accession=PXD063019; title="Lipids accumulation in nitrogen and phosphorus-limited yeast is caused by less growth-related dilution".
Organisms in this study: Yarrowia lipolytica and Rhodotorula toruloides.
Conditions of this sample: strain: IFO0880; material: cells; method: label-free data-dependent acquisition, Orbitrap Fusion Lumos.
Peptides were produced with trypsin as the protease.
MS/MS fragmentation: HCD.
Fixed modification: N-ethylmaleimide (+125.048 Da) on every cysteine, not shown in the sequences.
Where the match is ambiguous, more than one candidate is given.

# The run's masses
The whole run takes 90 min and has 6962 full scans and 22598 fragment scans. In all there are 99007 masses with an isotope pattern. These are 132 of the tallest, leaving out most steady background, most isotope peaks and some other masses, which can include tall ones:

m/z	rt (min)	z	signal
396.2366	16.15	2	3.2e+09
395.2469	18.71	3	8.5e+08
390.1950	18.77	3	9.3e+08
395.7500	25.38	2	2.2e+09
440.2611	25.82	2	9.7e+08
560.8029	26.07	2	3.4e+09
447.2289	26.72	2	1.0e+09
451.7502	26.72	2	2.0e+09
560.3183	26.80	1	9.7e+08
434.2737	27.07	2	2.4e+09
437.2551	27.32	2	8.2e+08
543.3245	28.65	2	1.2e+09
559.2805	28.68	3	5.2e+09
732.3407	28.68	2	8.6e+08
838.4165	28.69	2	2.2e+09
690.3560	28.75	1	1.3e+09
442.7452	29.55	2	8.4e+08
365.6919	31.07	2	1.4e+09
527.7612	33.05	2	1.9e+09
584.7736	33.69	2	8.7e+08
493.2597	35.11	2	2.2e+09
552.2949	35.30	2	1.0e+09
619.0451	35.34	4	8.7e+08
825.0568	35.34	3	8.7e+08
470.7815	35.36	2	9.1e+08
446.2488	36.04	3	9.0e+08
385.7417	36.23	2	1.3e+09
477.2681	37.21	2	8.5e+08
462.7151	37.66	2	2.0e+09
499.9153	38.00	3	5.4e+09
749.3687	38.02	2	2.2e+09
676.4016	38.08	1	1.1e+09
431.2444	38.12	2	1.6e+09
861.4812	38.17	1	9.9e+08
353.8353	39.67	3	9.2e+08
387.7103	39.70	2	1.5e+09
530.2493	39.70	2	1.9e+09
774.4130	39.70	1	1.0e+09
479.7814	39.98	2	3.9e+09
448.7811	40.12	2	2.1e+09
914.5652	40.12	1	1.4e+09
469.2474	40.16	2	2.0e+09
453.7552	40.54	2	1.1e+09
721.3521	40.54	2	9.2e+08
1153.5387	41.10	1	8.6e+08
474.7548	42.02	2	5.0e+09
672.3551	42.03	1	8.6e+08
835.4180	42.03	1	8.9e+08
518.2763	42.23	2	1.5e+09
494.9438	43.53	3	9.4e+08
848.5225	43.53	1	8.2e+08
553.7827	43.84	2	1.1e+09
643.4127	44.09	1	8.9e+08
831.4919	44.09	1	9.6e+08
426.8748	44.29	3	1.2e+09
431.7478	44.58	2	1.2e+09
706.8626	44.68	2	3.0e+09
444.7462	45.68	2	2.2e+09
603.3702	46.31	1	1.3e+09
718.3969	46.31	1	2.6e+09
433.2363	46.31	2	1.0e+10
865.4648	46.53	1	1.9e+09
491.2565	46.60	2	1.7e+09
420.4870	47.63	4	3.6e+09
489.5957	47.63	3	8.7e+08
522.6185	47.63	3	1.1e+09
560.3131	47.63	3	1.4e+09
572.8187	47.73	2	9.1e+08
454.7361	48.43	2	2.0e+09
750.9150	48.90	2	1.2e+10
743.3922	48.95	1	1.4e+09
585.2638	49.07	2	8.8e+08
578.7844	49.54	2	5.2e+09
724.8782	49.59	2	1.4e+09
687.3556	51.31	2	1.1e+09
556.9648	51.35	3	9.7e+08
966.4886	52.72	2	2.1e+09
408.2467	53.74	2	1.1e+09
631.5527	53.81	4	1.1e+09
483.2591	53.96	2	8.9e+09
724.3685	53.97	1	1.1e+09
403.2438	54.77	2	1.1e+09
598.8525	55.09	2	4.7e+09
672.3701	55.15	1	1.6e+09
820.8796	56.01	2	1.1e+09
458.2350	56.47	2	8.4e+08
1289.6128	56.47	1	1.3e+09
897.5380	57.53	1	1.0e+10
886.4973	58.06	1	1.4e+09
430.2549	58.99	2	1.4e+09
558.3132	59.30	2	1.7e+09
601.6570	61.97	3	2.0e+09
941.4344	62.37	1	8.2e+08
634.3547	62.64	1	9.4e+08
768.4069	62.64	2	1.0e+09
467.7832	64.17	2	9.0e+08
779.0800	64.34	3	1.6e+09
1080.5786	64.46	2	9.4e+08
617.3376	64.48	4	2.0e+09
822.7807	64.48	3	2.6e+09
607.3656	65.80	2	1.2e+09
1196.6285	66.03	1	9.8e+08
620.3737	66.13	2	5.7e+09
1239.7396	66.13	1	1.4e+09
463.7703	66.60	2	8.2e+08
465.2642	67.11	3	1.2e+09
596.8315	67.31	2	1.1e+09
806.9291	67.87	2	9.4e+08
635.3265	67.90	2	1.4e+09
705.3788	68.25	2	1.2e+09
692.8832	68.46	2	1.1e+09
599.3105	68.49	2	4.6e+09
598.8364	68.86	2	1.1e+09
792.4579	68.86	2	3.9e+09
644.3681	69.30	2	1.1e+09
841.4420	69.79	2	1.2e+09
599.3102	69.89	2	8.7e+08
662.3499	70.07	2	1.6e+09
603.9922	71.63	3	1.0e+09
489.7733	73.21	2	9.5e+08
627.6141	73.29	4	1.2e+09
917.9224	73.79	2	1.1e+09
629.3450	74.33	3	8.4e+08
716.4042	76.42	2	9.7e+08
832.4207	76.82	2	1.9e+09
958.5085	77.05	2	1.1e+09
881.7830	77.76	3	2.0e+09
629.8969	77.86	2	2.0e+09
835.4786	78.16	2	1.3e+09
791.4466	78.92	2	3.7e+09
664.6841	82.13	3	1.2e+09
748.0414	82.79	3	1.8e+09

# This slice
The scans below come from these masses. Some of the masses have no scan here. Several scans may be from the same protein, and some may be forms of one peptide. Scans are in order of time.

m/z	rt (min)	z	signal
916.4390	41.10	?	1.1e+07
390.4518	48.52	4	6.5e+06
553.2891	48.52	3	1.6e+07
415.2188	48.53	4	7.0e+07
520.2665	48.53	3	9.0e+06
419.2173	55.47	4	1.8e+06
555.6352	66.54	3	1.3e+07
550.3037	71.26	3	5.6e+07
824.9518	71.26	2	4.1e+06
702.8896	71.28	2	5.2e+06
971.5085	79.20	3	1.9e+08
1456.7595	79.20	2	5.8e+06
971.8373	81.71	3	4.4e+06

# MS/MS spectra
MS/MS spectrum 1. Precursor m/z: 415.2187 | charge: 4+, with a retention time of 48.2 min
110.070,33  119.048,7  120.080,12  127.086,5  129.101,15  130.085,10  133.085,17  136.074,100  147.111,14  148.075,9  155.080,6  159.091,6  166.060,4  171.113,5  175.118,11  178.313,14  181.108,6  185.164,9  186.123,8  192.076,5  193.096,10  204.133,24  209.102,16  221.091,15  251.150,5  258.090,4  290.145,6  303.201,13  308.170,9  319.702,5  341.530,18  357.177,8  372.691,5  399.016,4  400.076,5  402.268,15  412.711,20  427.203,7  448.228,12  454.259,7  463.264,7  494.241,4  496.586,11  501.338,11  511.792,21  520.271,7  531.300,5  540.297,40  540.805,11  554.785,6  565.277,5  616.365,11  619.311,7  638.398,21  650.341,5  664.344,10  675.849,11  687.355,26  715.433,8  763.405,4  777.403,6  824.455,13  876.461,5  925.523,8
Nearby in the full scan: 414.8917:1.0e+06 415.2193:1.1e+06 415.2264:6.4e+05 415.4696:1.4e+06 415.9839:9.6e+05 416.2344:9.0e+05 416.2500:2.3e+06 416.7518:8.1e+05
Peak assignments: 175.118 = y1 +R, 290.145 = y2 +D, 427.203 = y3 +H, 687.355 = y5 +FL, 412.711 = y6^2 +H, 448.228 = y7^2 +A, 554.785 = y9^2 +NV, 619.311 = y10^2 +E, 675.849 = y11^2 +L, 496.586 = y12^3 +H, 372.691 = y12^4, 520.271 = y13^3 +A, 171.113 = b2 +VA, 308.170 = b3 +H, 664.344 = b6 +LEN, 763.405 = b7 +V, 357.177 = internal LEN, 110.070 = imm(H), 120.080 = imm(F)
Candidate sequences:
- VAHLENVAHFLHDR, 0.99
Protein: Phosphoribosylformylglycinamidine synthase (FGENESH: predicted gene_6.483, A0A0K3CGM3)

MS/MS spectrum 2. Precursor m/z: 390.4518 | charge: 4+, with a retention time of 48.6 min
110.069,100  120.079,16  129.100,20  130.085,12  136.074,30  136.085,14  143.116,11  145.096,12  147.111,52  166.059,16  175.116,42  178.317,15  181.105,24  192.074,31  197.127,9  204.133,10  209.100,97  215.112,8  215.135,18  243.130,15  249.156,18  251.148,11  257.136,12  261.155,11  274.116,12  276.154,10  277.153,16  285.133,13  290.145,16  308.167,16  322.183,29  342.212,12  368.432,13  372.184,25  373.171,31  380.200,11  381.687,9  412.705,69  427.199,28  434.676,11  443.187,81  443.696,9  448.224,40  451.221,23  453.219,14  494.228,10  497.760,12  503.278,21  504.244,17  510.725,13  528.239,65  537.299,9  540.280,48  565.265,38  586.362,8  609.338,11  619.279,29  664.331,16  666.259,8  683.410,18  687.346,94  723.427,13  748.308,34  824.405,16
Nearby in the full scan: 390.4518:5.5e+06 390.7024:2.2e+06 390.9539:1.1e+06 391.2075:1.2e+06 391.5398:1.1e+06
Compared with scan 1, the neutral mass is about 99.07 Da lighter. The two peak together, so the shorter may have broken off the longer in the ion source. Recurring here: scan 1's y1, y2, y3, y5, y6^2 and y7^2. Moved by the same mass: scan 1's b3 to 209.100 (b2 here), b6 to 565.265 (b5 here), b7 to 664.331 (b6 here).
Peak assignments: 175.116 = y1 +R, 290.145 = y2 +D, 427.199 = y3 +H, 540.280 = y4 +L, 687.346 = y5 +F, 824.405 = y6 +H, 412.705 = y6^2, 448.224 = y7^2 +A, 497.760 = y8^2 +V, 209.100 = b2 +AH, 322.183 = b3 +L, 451.221 = b4 +E, 565.265 = b5 +N, 664.331 = b6 +V, 181.105 = a2, 215.135 = internal LE-CO, 243.130 = internal LE, 251.148 = internal HL, 257.136 = internal HF-CO, 261.155 = internal FL, 285.133 = internal HF, 308.167 = internal VAH, 494.228 = internal HLEN, 110.069 = imm(H), 120.079 = imm(F)
Candidate sequences:
- AHLENVAHFLHDR, 0.99
Protein: Phosphoribosylformylglycinamidine synthase (FGENESH: predicted gene_6.483, A0A0K3CGM3)

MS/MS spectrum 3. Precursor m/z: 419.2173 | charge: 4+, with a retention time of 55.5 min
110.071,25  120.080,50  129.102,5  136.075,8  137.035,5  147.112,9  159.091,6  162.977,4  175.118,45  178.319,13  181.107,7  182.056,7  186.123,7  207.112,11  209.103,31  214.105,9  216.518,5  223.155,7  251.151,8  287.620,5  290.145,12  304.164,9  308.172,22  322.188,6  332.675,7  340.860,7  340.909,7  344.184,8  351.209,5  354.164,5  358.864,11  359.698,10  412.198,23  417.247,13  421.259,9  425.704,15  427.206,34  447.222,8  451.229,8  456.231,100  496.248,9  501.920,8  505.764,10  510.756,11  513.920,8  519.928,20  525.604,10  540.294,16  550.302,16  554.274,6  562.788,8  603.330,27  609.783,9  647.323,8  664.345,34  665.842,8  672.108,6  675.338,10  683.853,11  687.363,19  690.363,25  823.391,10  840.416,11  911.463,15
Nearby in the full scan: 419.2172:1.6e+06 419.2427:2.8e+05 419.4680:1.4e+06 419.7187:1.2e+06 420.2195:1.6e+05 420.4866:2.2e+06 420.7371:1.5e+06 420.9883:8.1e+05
Compared with scan 1, this peptide measures about 15.99 Da heavier. Shared peaks include that scan's b3, b6, y1, y2, y3 and y5. Shifted by that mass, divided by the ion's charge: that scan's y7^2 to 456.231, y9^2 to 562.788, y11^2 to 683.853, y12^3 to 501.920, y13^3 to 525.604.
Peak assignments: 175.118 = y1 +R, 290.145 = y2 +D, 427.206 = y3 +H, 214.105 = y3^2, 540.294 = y4 +L, 687.363 = y5 +F, 344.184 = y5^2, 840.416 = y6 +H[Oxidation], 911.463 = y7 +A, 456.231 = y7^2, 505.764 = y8^2 +V, 562.788 = y9^2 +N, 683.853 = y11^2 +LE, 501.920 = y12^3 +H, 525.604 = y13^3 +A, 308.172 = b3 +VAH, 421.259 = b4 +L, 550.302 = b5 +E, 664.345 = b6 +N, 332.675 = b6^2, 823.391 = y6-NH3, 412.198 = y6-NH3^2, 447.222 = y7-H2O^2, 554.274 = y9-NH3^2, 675.338 = y11-NH3^2, 647.323 = b6-NH3, 181.107 = internal AH-CO, 209.103 = internal AH, 223.155 = internal HL-CO, 251.151 = internal HL, 322.188 = internal AHL, 451.229 = internal AHLE, 110.071 = imm(H), 120.080 = imm(F)
Candidate sequences:
- VAHLENVAH[Oxidation]FLHDR, 0.90
Protein: Phosphoribosylformylglycinamidine synthase (FGENESH: predicted gene_6.483, A0A0K3CGM3)

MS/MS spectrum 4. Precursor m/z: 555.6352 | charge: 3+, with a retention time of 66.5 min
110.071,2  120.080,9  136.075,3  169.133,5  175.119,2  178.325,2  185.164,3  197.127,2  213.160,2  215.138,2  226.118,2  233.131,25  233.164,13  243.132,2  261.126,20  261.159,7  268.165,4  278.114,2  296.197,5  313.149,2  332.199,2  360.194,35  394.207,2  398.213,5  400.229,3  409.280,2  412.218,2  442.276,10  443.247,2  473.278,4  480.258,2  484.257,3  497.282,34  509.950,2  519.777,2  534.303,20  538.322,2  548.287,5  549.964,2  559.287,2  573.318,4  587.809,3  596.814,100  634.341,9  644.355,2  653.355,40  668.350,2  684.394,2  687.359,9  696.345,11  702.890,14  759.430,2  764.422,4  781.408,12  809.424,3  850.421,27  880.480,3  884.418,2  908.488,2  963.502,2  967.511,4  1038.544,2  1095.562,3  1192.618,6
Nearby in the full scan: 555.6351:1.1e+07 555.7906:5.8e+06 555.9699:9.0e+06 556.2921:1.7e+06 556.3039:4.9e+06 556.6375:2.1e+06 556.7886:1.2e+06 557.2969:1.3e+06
Peak assignments: 175.119 = y1 +R, 400.229 = y3 +PQ, 497.282 = y4 +P, 634.341 = y5 +H, 781.408 = y6 +F, 880.480 = y7 +V, 967.511 = y8 +S, 484.257 = y8^2, 1038.544 = y9 +A, 519.777 = y9^2, 1095.562 = y10 +G, 548.287 = y10^2, 1192.618 = y11 +P, 596.814 = y11^2, 653.355 = y12^2 +L, 702.890 = y13^2 +V, 759.430 = y14^2 +L, 261.126 = b2 +M[Oxidation]L, 360.194 = b3 +V, 473.278 = b4 +L, 480.258 = y4-NH3, 587.809 = y11-H2O^2, 644.355 = y12-H2O^2, 197.127 = b2-CH4SO, 296.197 = b3-CH4SO, 409.280 = b4-CH4SO, 233.131 = a2, 332.199 = a3, 534.303 = parent-CH4SO^3, 549.964 = parent-NH3^3, 185.164 = internal LV-CO, 213.160 = internal LV, 226.118 = internal PQ, 268.165 = internal LPG, 313.149 = internal PGAS, 412.218 = internal PGASV, 559.287 = internal PGASVF, 110.071 = imm(H), 120.080 = imm(F)
Candidate sequences:
- M[Oxidation]LVLPGASVFHPPQR, 0.99
Protein: Phosphoribosylformylglycinamidine synthase (FGENESH: predicted gene_6.483, A0A0K3CGM3)

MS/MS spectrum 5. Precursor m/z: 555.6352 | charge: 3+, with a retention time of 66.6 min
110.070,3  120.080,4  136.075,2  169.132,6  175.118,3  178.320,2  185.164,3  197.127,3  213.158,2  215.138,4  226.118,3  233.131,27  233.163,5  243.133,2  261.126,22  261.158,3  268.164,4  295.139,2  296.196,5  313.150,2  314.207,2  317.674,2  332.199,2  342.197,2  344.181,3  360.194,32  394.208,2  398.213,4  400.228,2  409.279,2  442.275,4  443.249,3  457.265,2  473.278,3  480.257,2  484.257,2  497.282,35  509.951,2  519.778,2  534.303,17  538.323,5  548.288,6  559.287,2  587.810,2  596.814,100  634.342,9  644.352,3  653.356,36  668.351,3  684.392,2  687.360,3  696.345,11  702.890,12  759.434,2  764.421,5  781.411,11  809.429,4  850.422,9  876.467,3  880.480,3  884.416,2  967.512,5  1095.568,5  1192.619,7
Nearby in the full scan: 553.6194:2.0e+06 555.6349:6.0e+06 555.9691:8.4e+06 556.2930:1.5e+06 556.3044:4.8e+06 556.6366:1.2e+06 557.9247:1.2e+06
Same precursor as scan 4 and at about the same time. Shared peaks include scan 4's y9^2, y10, y10^2, y11, y11^2, y12^2, y13^2 and y14^2.
Peak assignments: 175.118 = y1 +R, 400.228 = y3 +PQ, 497.282 = y4 +P, 634.342 = y5 +H, 317.674 = y5^2, 781.411 = y6 +F, 880.480 = y7 +V, 967.512 = y8 +S, 484.257 = y8^2, 519.778 = y9^2 +A, 1095.568 = y10 +G, 548.288 = y10^2, 1192.619 = y11 +P, 596.814 = y11^2, 653.356 = y12^2 +L, 702.890 = y13^2 +V, 759.434 = y14^2 +L, 261.126 = b2 +M[Oxidation]L, 360.194 = b3 +V, 473.278 = b4 +L, 480.257 = y4-NH3, 587.810 = y11-H2O^2, 644.352 = y12-H2O^2, 197.127 = b2-CH4SO, 296.196 = b3-CH4SO, 409.279 = b4-CH4SO, 233.131 = a2, 332.199 = a3, 534.303 = parent-CH4SO^3, 185.164 = internal LV-CO, 213.158 = internal LV, 226.118 = internal PQ, 268.164 = internal LPG, 313.150 = internal PGAS, 559.287 = internal PGASVF, 110.070 = imm(H), 120.080 = imm(F)
Candidate sequences:
- M[Oxidation]LVLPGASVFHPPQR, 0.99
Protein: Phosphoribosylformylglycinamidine synthase (FGENESH: predicted gene_6.483, A0A0K3CGM3)

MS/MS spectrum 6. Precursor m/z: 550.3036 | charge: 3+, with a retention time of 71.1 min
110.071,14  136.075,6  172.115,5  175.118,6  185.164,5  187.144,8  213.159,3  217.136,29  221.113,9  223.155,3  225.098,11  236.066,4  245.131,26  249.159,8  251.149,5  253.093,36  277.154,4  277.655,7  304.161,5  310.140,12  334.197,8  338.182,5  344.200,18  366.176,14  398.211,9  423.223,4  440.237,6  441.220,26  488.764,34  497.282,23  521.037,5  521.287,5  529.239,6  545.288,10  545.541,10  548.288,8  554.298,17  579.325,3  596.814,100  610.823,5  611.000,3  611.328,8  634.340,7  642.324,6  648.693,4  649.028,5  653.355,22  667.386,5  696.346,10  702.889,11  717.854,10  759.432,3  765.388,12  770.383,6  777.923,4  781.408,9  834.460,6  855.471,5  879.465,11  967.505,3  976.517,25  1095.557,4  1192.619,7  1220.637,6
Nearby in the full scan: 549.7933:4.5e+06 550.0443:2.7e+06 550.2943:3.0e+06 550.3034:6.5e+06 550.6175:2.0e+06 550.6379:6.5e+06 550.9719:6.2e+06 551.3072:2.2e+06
Against scan 4, this peptide measures about 15.99 Da lighter. Shared peaks include that scan's y8, y10, y10^2, y11, y11^2, y12^2, y13^2 and y14^2. Shifted by that mass: scan 4's b2 to 245.131, b3 to 344.200.
Peak assignments: 175.118 = y1 +R, 497.282 = y4 +PPQ, 634.340 = y5 +H, 781.408 = y6 +F, 967.505 = y8 +SV, 1095.557 = y10 +GA, 548.288 = y10^2, 1192.619 = y11 +P, 596.814 = y11^2, 653.355 = y12^2 +L, 702.889 = y13^2 +V, 759.432 = y14^2 +L, 245.131 = b2 +ML, 344.200 = b3 +V, 217.136 = a2, 185.164 = internal LV-CO, 213.159 = internal LV, 110.071 = imm(H)
Candidate sequences:
- MLVLPGASVFHPPQR, 0.99
Protein: Phosphoribosylformylglycinamidine synthase (FGENESH: predicted gene_6.483, A0A0K3CGM3)
Another precursor seems to contribute: DHIYLQLSHLPPDILHER (4+), giving 253.093 = b2, 304.161 = y2, 366.176 = b3, 441.220 = y3, 529.239 = b4, 642.324 = b5, 667.386 = y5, 770.383 = b6, 879.465 = y7, 976.517 = y8, 1220.637 = b10

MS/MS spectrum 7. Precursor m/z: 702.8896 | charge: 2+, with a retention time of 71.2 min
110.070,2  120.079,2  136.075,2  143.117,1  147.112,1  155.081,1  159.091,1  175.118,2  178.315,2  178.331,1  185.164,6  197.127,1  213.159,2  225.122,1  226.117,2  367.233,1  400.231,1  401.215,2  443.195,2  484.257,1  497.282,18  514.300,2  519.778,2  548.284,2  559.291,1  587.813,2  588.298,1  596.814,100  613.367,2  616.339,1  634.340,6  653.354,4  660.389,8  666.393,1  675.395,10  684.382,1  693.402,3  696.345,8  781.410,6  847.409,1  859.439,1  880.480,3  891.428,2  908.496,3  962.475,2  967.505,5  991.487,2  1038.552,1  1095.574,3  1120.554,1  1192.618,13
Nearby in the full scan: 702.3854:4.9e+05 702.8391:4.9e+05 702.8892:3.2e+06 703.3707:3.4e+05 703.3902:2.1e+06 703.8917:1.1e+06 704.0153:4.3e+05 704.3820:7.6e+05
Compared with scan 6, the neutral mass is about 244.12 Da lighter. The two peak together, so the shorter may have broken off the longer in the ion source. Recurring here: that scan's y5, y6, y8, y10, y10^2, y11, y11^2 and y12^2.
Peak assignments: 175.118 = y1 +R, 400.231 = y3 +PQ, 497.282 = y4 +P, 634.340 = y5 +H, 781.410 = y6 +F, 880.480 = y7 +V, 967.505 = y8 +S, 484.257 = y8^2, 1038.552 = y9 +A, 519.778 = y9^2, 1095.574 = y10 +G, 548.284 = y10^2, 1192.618 = y11 +P, 596.814 = y11^2, 653.354 = y12^2 +L, 213.159 = b2 +VL, 367.233 = b4 +PG, 908.496 = b9, 587.813 = y11-H2O^2, 588.298 = y11-NH3^2, 185.164 = a2, 155.081 = internal PG, 226.117 = internal PQ, 110.070 = imm(H), 120.079 = imm(F)
Candidate sequences:
- VLPGASVFHPPQR, 0.99
Protein: Phosphoribosylformylglycinamidine synthase (FGENESH: predicted gene_6.483, A0A0K3CGM3)

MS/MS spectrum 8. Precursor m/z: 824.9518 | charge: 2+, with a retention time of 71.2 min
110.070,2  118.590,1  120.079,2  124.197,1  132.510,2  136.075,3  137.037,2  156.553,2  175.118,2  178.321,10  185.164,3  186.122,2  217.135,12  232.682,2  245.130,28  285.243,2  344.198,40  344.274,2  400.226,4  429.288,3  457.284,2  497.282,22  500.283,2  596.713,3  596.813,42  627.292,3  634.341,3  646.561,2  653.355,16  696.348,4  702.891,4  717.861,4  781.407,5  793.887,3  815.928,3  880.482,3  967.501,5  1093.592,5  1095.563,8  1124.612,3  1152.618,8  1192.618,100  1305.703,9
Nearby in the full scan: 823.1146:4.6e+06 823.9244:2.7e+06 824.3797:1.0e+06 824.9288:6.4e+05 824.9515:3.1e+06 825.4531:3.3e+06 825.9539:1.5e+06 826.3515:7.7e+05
Same neutral mass as scan 6, at another charge and at about the same time. Recurring here: scan 6's y5, y6, y8, y10, y11, y11^2, y12^2 and y13^2.
Peak assignments: 175.118 = y1 +R, 400.226 = y3 +PQ, 497.282 = y4 +P, 634.341 = y5 +H, 781.407 = y6 +F, 880.482 = y7 +V, 967.501 = y8 +S, 1095.563 = y10 +GA, 1192.618 = y11 +P, 596.813 = y11^2, 1305.703 = y12 +L, 653.355 = y12^2, 702.891 = y13^2 +V, 245.130 = b2 +ML, 344.198 = b3 +V, 457.284 = b4 +L, 1152.618 = b11, 217.135 = a2, 429.288 = a4, 110.070 = imm(H), 120.079 = imm(F)
Candidate sequences:
- MLVLPGASVFHPPQR, 0.99
Protein: Phosphoribosylformylglycinamidine synthase (FGENESH: predicted gene_6.483, A0A0K3CGM3)

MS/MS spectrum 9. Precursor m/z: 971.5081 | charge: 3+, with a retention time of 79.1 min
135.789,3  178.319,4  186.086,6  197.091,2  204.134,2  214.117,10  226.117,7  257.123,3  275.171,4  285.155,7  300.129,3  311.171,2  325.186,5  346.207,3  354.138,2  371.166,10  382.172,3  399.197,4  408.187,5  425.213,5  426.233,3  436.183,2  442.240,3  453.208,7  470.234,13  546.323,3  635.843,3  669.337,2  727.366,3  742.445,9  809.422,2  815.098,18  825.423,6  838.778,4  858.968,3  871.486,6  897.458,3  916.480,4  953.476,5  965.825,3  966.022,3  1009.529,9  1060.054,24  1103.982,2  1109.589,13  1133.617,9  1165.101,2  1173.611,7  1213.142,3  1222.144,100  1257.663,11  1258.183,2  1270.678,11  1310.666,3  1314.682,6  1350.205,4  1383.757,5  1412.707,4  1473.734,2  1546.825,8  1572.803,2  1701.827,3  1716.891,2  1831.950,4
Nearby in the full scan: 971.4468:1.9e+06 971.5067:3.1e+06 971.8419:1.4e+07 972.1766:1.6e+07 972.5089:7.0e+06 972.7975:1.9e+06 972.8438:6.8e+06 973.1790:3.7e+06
Peak assignments: 204.134 = y2 +GK, 275.171 = y3 +A, 346.207 = y4 +A, 546.323 = y6 +SL, 742.445 = y8 +PV, 871.486 = y9 +E, 1133.617 = y11 +YV, 1270.678 = y12 +H, 635.843 = y12^2, 1383.757 = y13 +I, 1546.825 = y14 +Y, 858.968 = y16^2 +AV, 1831.950 = y17 +D, 916.480 = y17^2, 966.022 = y18^2 +V, 1009.529 = y19^2 +S, 1060.054 = y20^2 +T, 1109.589 = y21^2 +V, 1173.611 = y22^2 +Q, 1222.144 = y23^2 +P, 1257.663 = y24^2 +A, 1314.682 = y25^2 +N, 1350.205 = y26^2 +A, 214.117 = b2 +VN, 285.155 = b3 +A, 399.197 = b4 +N, 470.234 = b5 +A, 1165.101 = y22-NH3^2, 1213.142 = y23-H2O^2, 197.091 = b2-NH3, 382.172 = b4-NH3, 453.208 = b5-NH3, 1310.666 = b25-H2O^2, 442.240 = a5, 965.825 = parent-NH3^3, 186.086 = internal NA, 226.117 = internal PQ, 257.123 = internal ANA, 300.129 = internal NAN, 325.186 = internal PQV, 371.166 = internal NANA, 426.233 = internal PQVT
Candidate sequences:
- VNANAPQVTSVDAVYIHYVEPVSLAAGK, 0.99
Protein: Phosphoribosylformylglycinamidine synthase (FGENESH: predicted gene_6.483, A0A0K3CGM3)

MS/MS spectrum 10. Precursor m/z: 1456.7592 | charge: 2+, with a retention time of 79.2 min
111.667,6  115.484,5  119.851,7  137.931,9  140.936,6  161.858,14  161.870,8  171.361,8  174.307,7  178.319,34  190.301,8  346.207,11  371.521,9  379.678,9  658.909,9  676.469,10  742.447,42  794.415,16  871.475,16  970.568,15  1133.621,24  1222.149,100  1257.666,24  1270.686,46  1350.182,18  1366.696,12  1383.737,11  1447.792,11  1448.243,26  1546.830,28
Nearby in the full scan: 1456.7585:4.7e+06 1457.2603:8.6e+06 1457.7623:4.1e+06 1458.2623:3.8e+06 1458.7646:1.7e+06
Same neutral mass as scan 9, at another charge and at about the same time. Shared peaks include that scan's y4, y8, y11, y12, y14, y23^2 and y24^2.
Peak assignments: 346.207 = y4, 742.447 = y8, 970.568 = y10 +VE, 1133.621 = y11 +Y, 1270.686 = y12 +H, 1546.830 = y14 +YI, 1222.149 = y23^2, 1257.666 = y24^2 +A, 794.415 = b8, 1366.696 = b14, 1448.243 = parent-NH3^2
Candidate sequences:
- VNANAPQVTSVDAVYIHYVEPVSLAAGK, 0.90
Protein: Phosphoribosylformylglycinamidine synthase (FGENESH: predicted gene_6.483, A0A0K3CGM3)

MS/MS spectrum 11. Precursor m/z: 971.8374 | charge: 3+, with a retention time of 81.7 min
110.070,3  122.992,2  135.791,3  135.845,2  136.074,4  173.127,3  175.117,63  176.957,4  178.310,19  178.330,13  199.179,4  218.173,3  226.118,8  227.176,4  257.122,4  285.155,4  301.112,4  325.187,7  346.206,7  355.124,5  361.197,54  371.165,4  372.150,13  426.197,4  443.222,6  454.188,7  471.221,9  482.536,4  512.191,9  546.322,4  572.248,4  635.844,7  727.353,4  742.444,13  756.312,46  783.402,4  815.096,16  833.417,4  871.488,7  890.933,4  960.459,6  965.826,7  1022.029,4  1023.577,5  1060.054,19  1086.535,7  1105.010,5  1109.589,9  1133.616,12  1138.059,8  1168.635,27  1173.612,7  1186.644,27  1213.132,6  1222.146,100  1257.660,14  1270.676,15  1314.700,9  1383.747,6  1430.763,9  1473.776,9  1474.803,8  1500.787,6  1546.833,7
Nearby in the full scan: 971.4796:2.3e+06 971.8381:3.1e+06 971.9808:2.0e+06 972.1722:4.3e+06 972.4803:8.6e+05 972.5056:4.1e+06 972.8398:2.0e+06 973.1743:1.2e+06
Relative to scan 10, this peptide measures about 0.99 Da heavier. Recurring here: scan 10's y4, y8, y11, y12, y14, y23^2 and y24^2.
Peak assignments: 346.206 = y4, 546.322 = y6 +SL, 742.444 = y8 +PV, 871.488 = y9 +E, 1133.616 = y11 +YV, 1270.676 = y12 +H, 635.844 = y12^2, 1383.747 = y13 +I, 1546.833 = y14 +Y, 1060.054 = y20^2, 1109.589 = y21^2 +V, 1173.612 = y22^2 +Q, 1222.146 = y23^2 +P, 1257.660 = y24^2 +A, 285.155 = b3 +VNA, 471.221 = b5 +N[Deamidated]A, 890.933 = b17^2, 1086.535 = b20^2 +YVE, 1213.132 = y23-H2O^2, 454.188 = b5-NH3, 443.222 = a5, 965.826 = parent-H2O^3, 301.112 = internal NAN[Deamidated], 325.187 = internal PQV, 372.150 = internal NAN[Deamidated]A, 110.070 = imm(H), 136.074 = imm(Y)
Candidate sequences:
- VNAN[Deamidated]APQVTSVDAVYIHYVEPVSLAAGK, 0.65
- VN[Deamidated]ANAPQVTSVDAVYIHYVEPVSLAAGK, 0.30
Protein: Phosphoribosylformylglycinamidine synthase (FGENESH: predicted gene_6.483, A0A0K3CGM3)

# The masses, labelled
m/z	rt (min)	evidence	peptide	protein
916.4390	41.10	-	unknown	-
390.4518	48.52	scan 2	AHLENVAHFLHDR	Phosphoribosylformylglycinamidine synthase (A0A0K3CGM3)
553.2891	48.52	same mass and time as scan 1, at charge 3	VAHLENVAHFLHDR	Phosphoribosylformylglycinamidine synthase (A0A0K3CGM3)
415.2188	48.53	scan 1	VAHLENVAHFLHDR	Phosphoribosylformylglycinamidine synthase (A0A0K3CGM3)
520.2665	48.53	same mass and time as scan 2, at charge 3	AHLENVAHFLHDR	Phosphoribosylformylglycinamidine synthase (A0A0K3CGM3)
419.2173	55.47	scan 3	VAHLENVAH[Oxidation]FLHDR	Phosphoribosylformylglycinamidine synthase (A0A0K3CGM3)
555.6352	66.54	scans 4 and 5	M[Oxidation]LVLPGASVFHPPQR	Phosphoribosylformylglycinamidine synthase (A0A0K3CGM3)
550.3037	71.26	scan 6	MLVLPGASVFHPPQR	Phosphoribosylformylglycinamidine synthase (A0A0K3CGM3)
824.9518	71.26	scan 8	MLVLPGASVFHPPQR	Phosphoribosylformylglycinamidine synthase (A0A0K3CGM3)
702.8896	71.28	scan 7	VLPGASVFHPPQR	Phosphoribosylformylglycinamidine synthase (A0A0K3CGM3)
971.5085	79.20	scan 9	VNANAPQVTSVDAVYIHYVEPVSLAAGK	Phosphoribosylformylglycinamidine synthase (A0A0K3CGM3)
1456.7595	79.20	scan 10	VNANAPQVTSVDAVYIHYVEPVSLAAGK	Phosphoribosylformylglycinamidine synthase (A0A0K3CGM3)
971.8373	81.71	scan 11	VNAN[Deamidated]APQVTSVDAVYIHYVEPVSLAAGK (site uncertain)	Phosphoribosylformylglycinamidine synthase (A0A0K3CGM3)

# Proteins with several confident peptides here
- Scans 1, 2, 3, 4, 5, 6, 7, 8, 9, 10 and 11: 5 peptides of Phosphoribosylformylglycinamidine synthase (FGENESH: predicted gene_6.483, A0A0K3CGM3). These scans cover residues 1-15, 22-49 and 143-156 of its 1370 residues.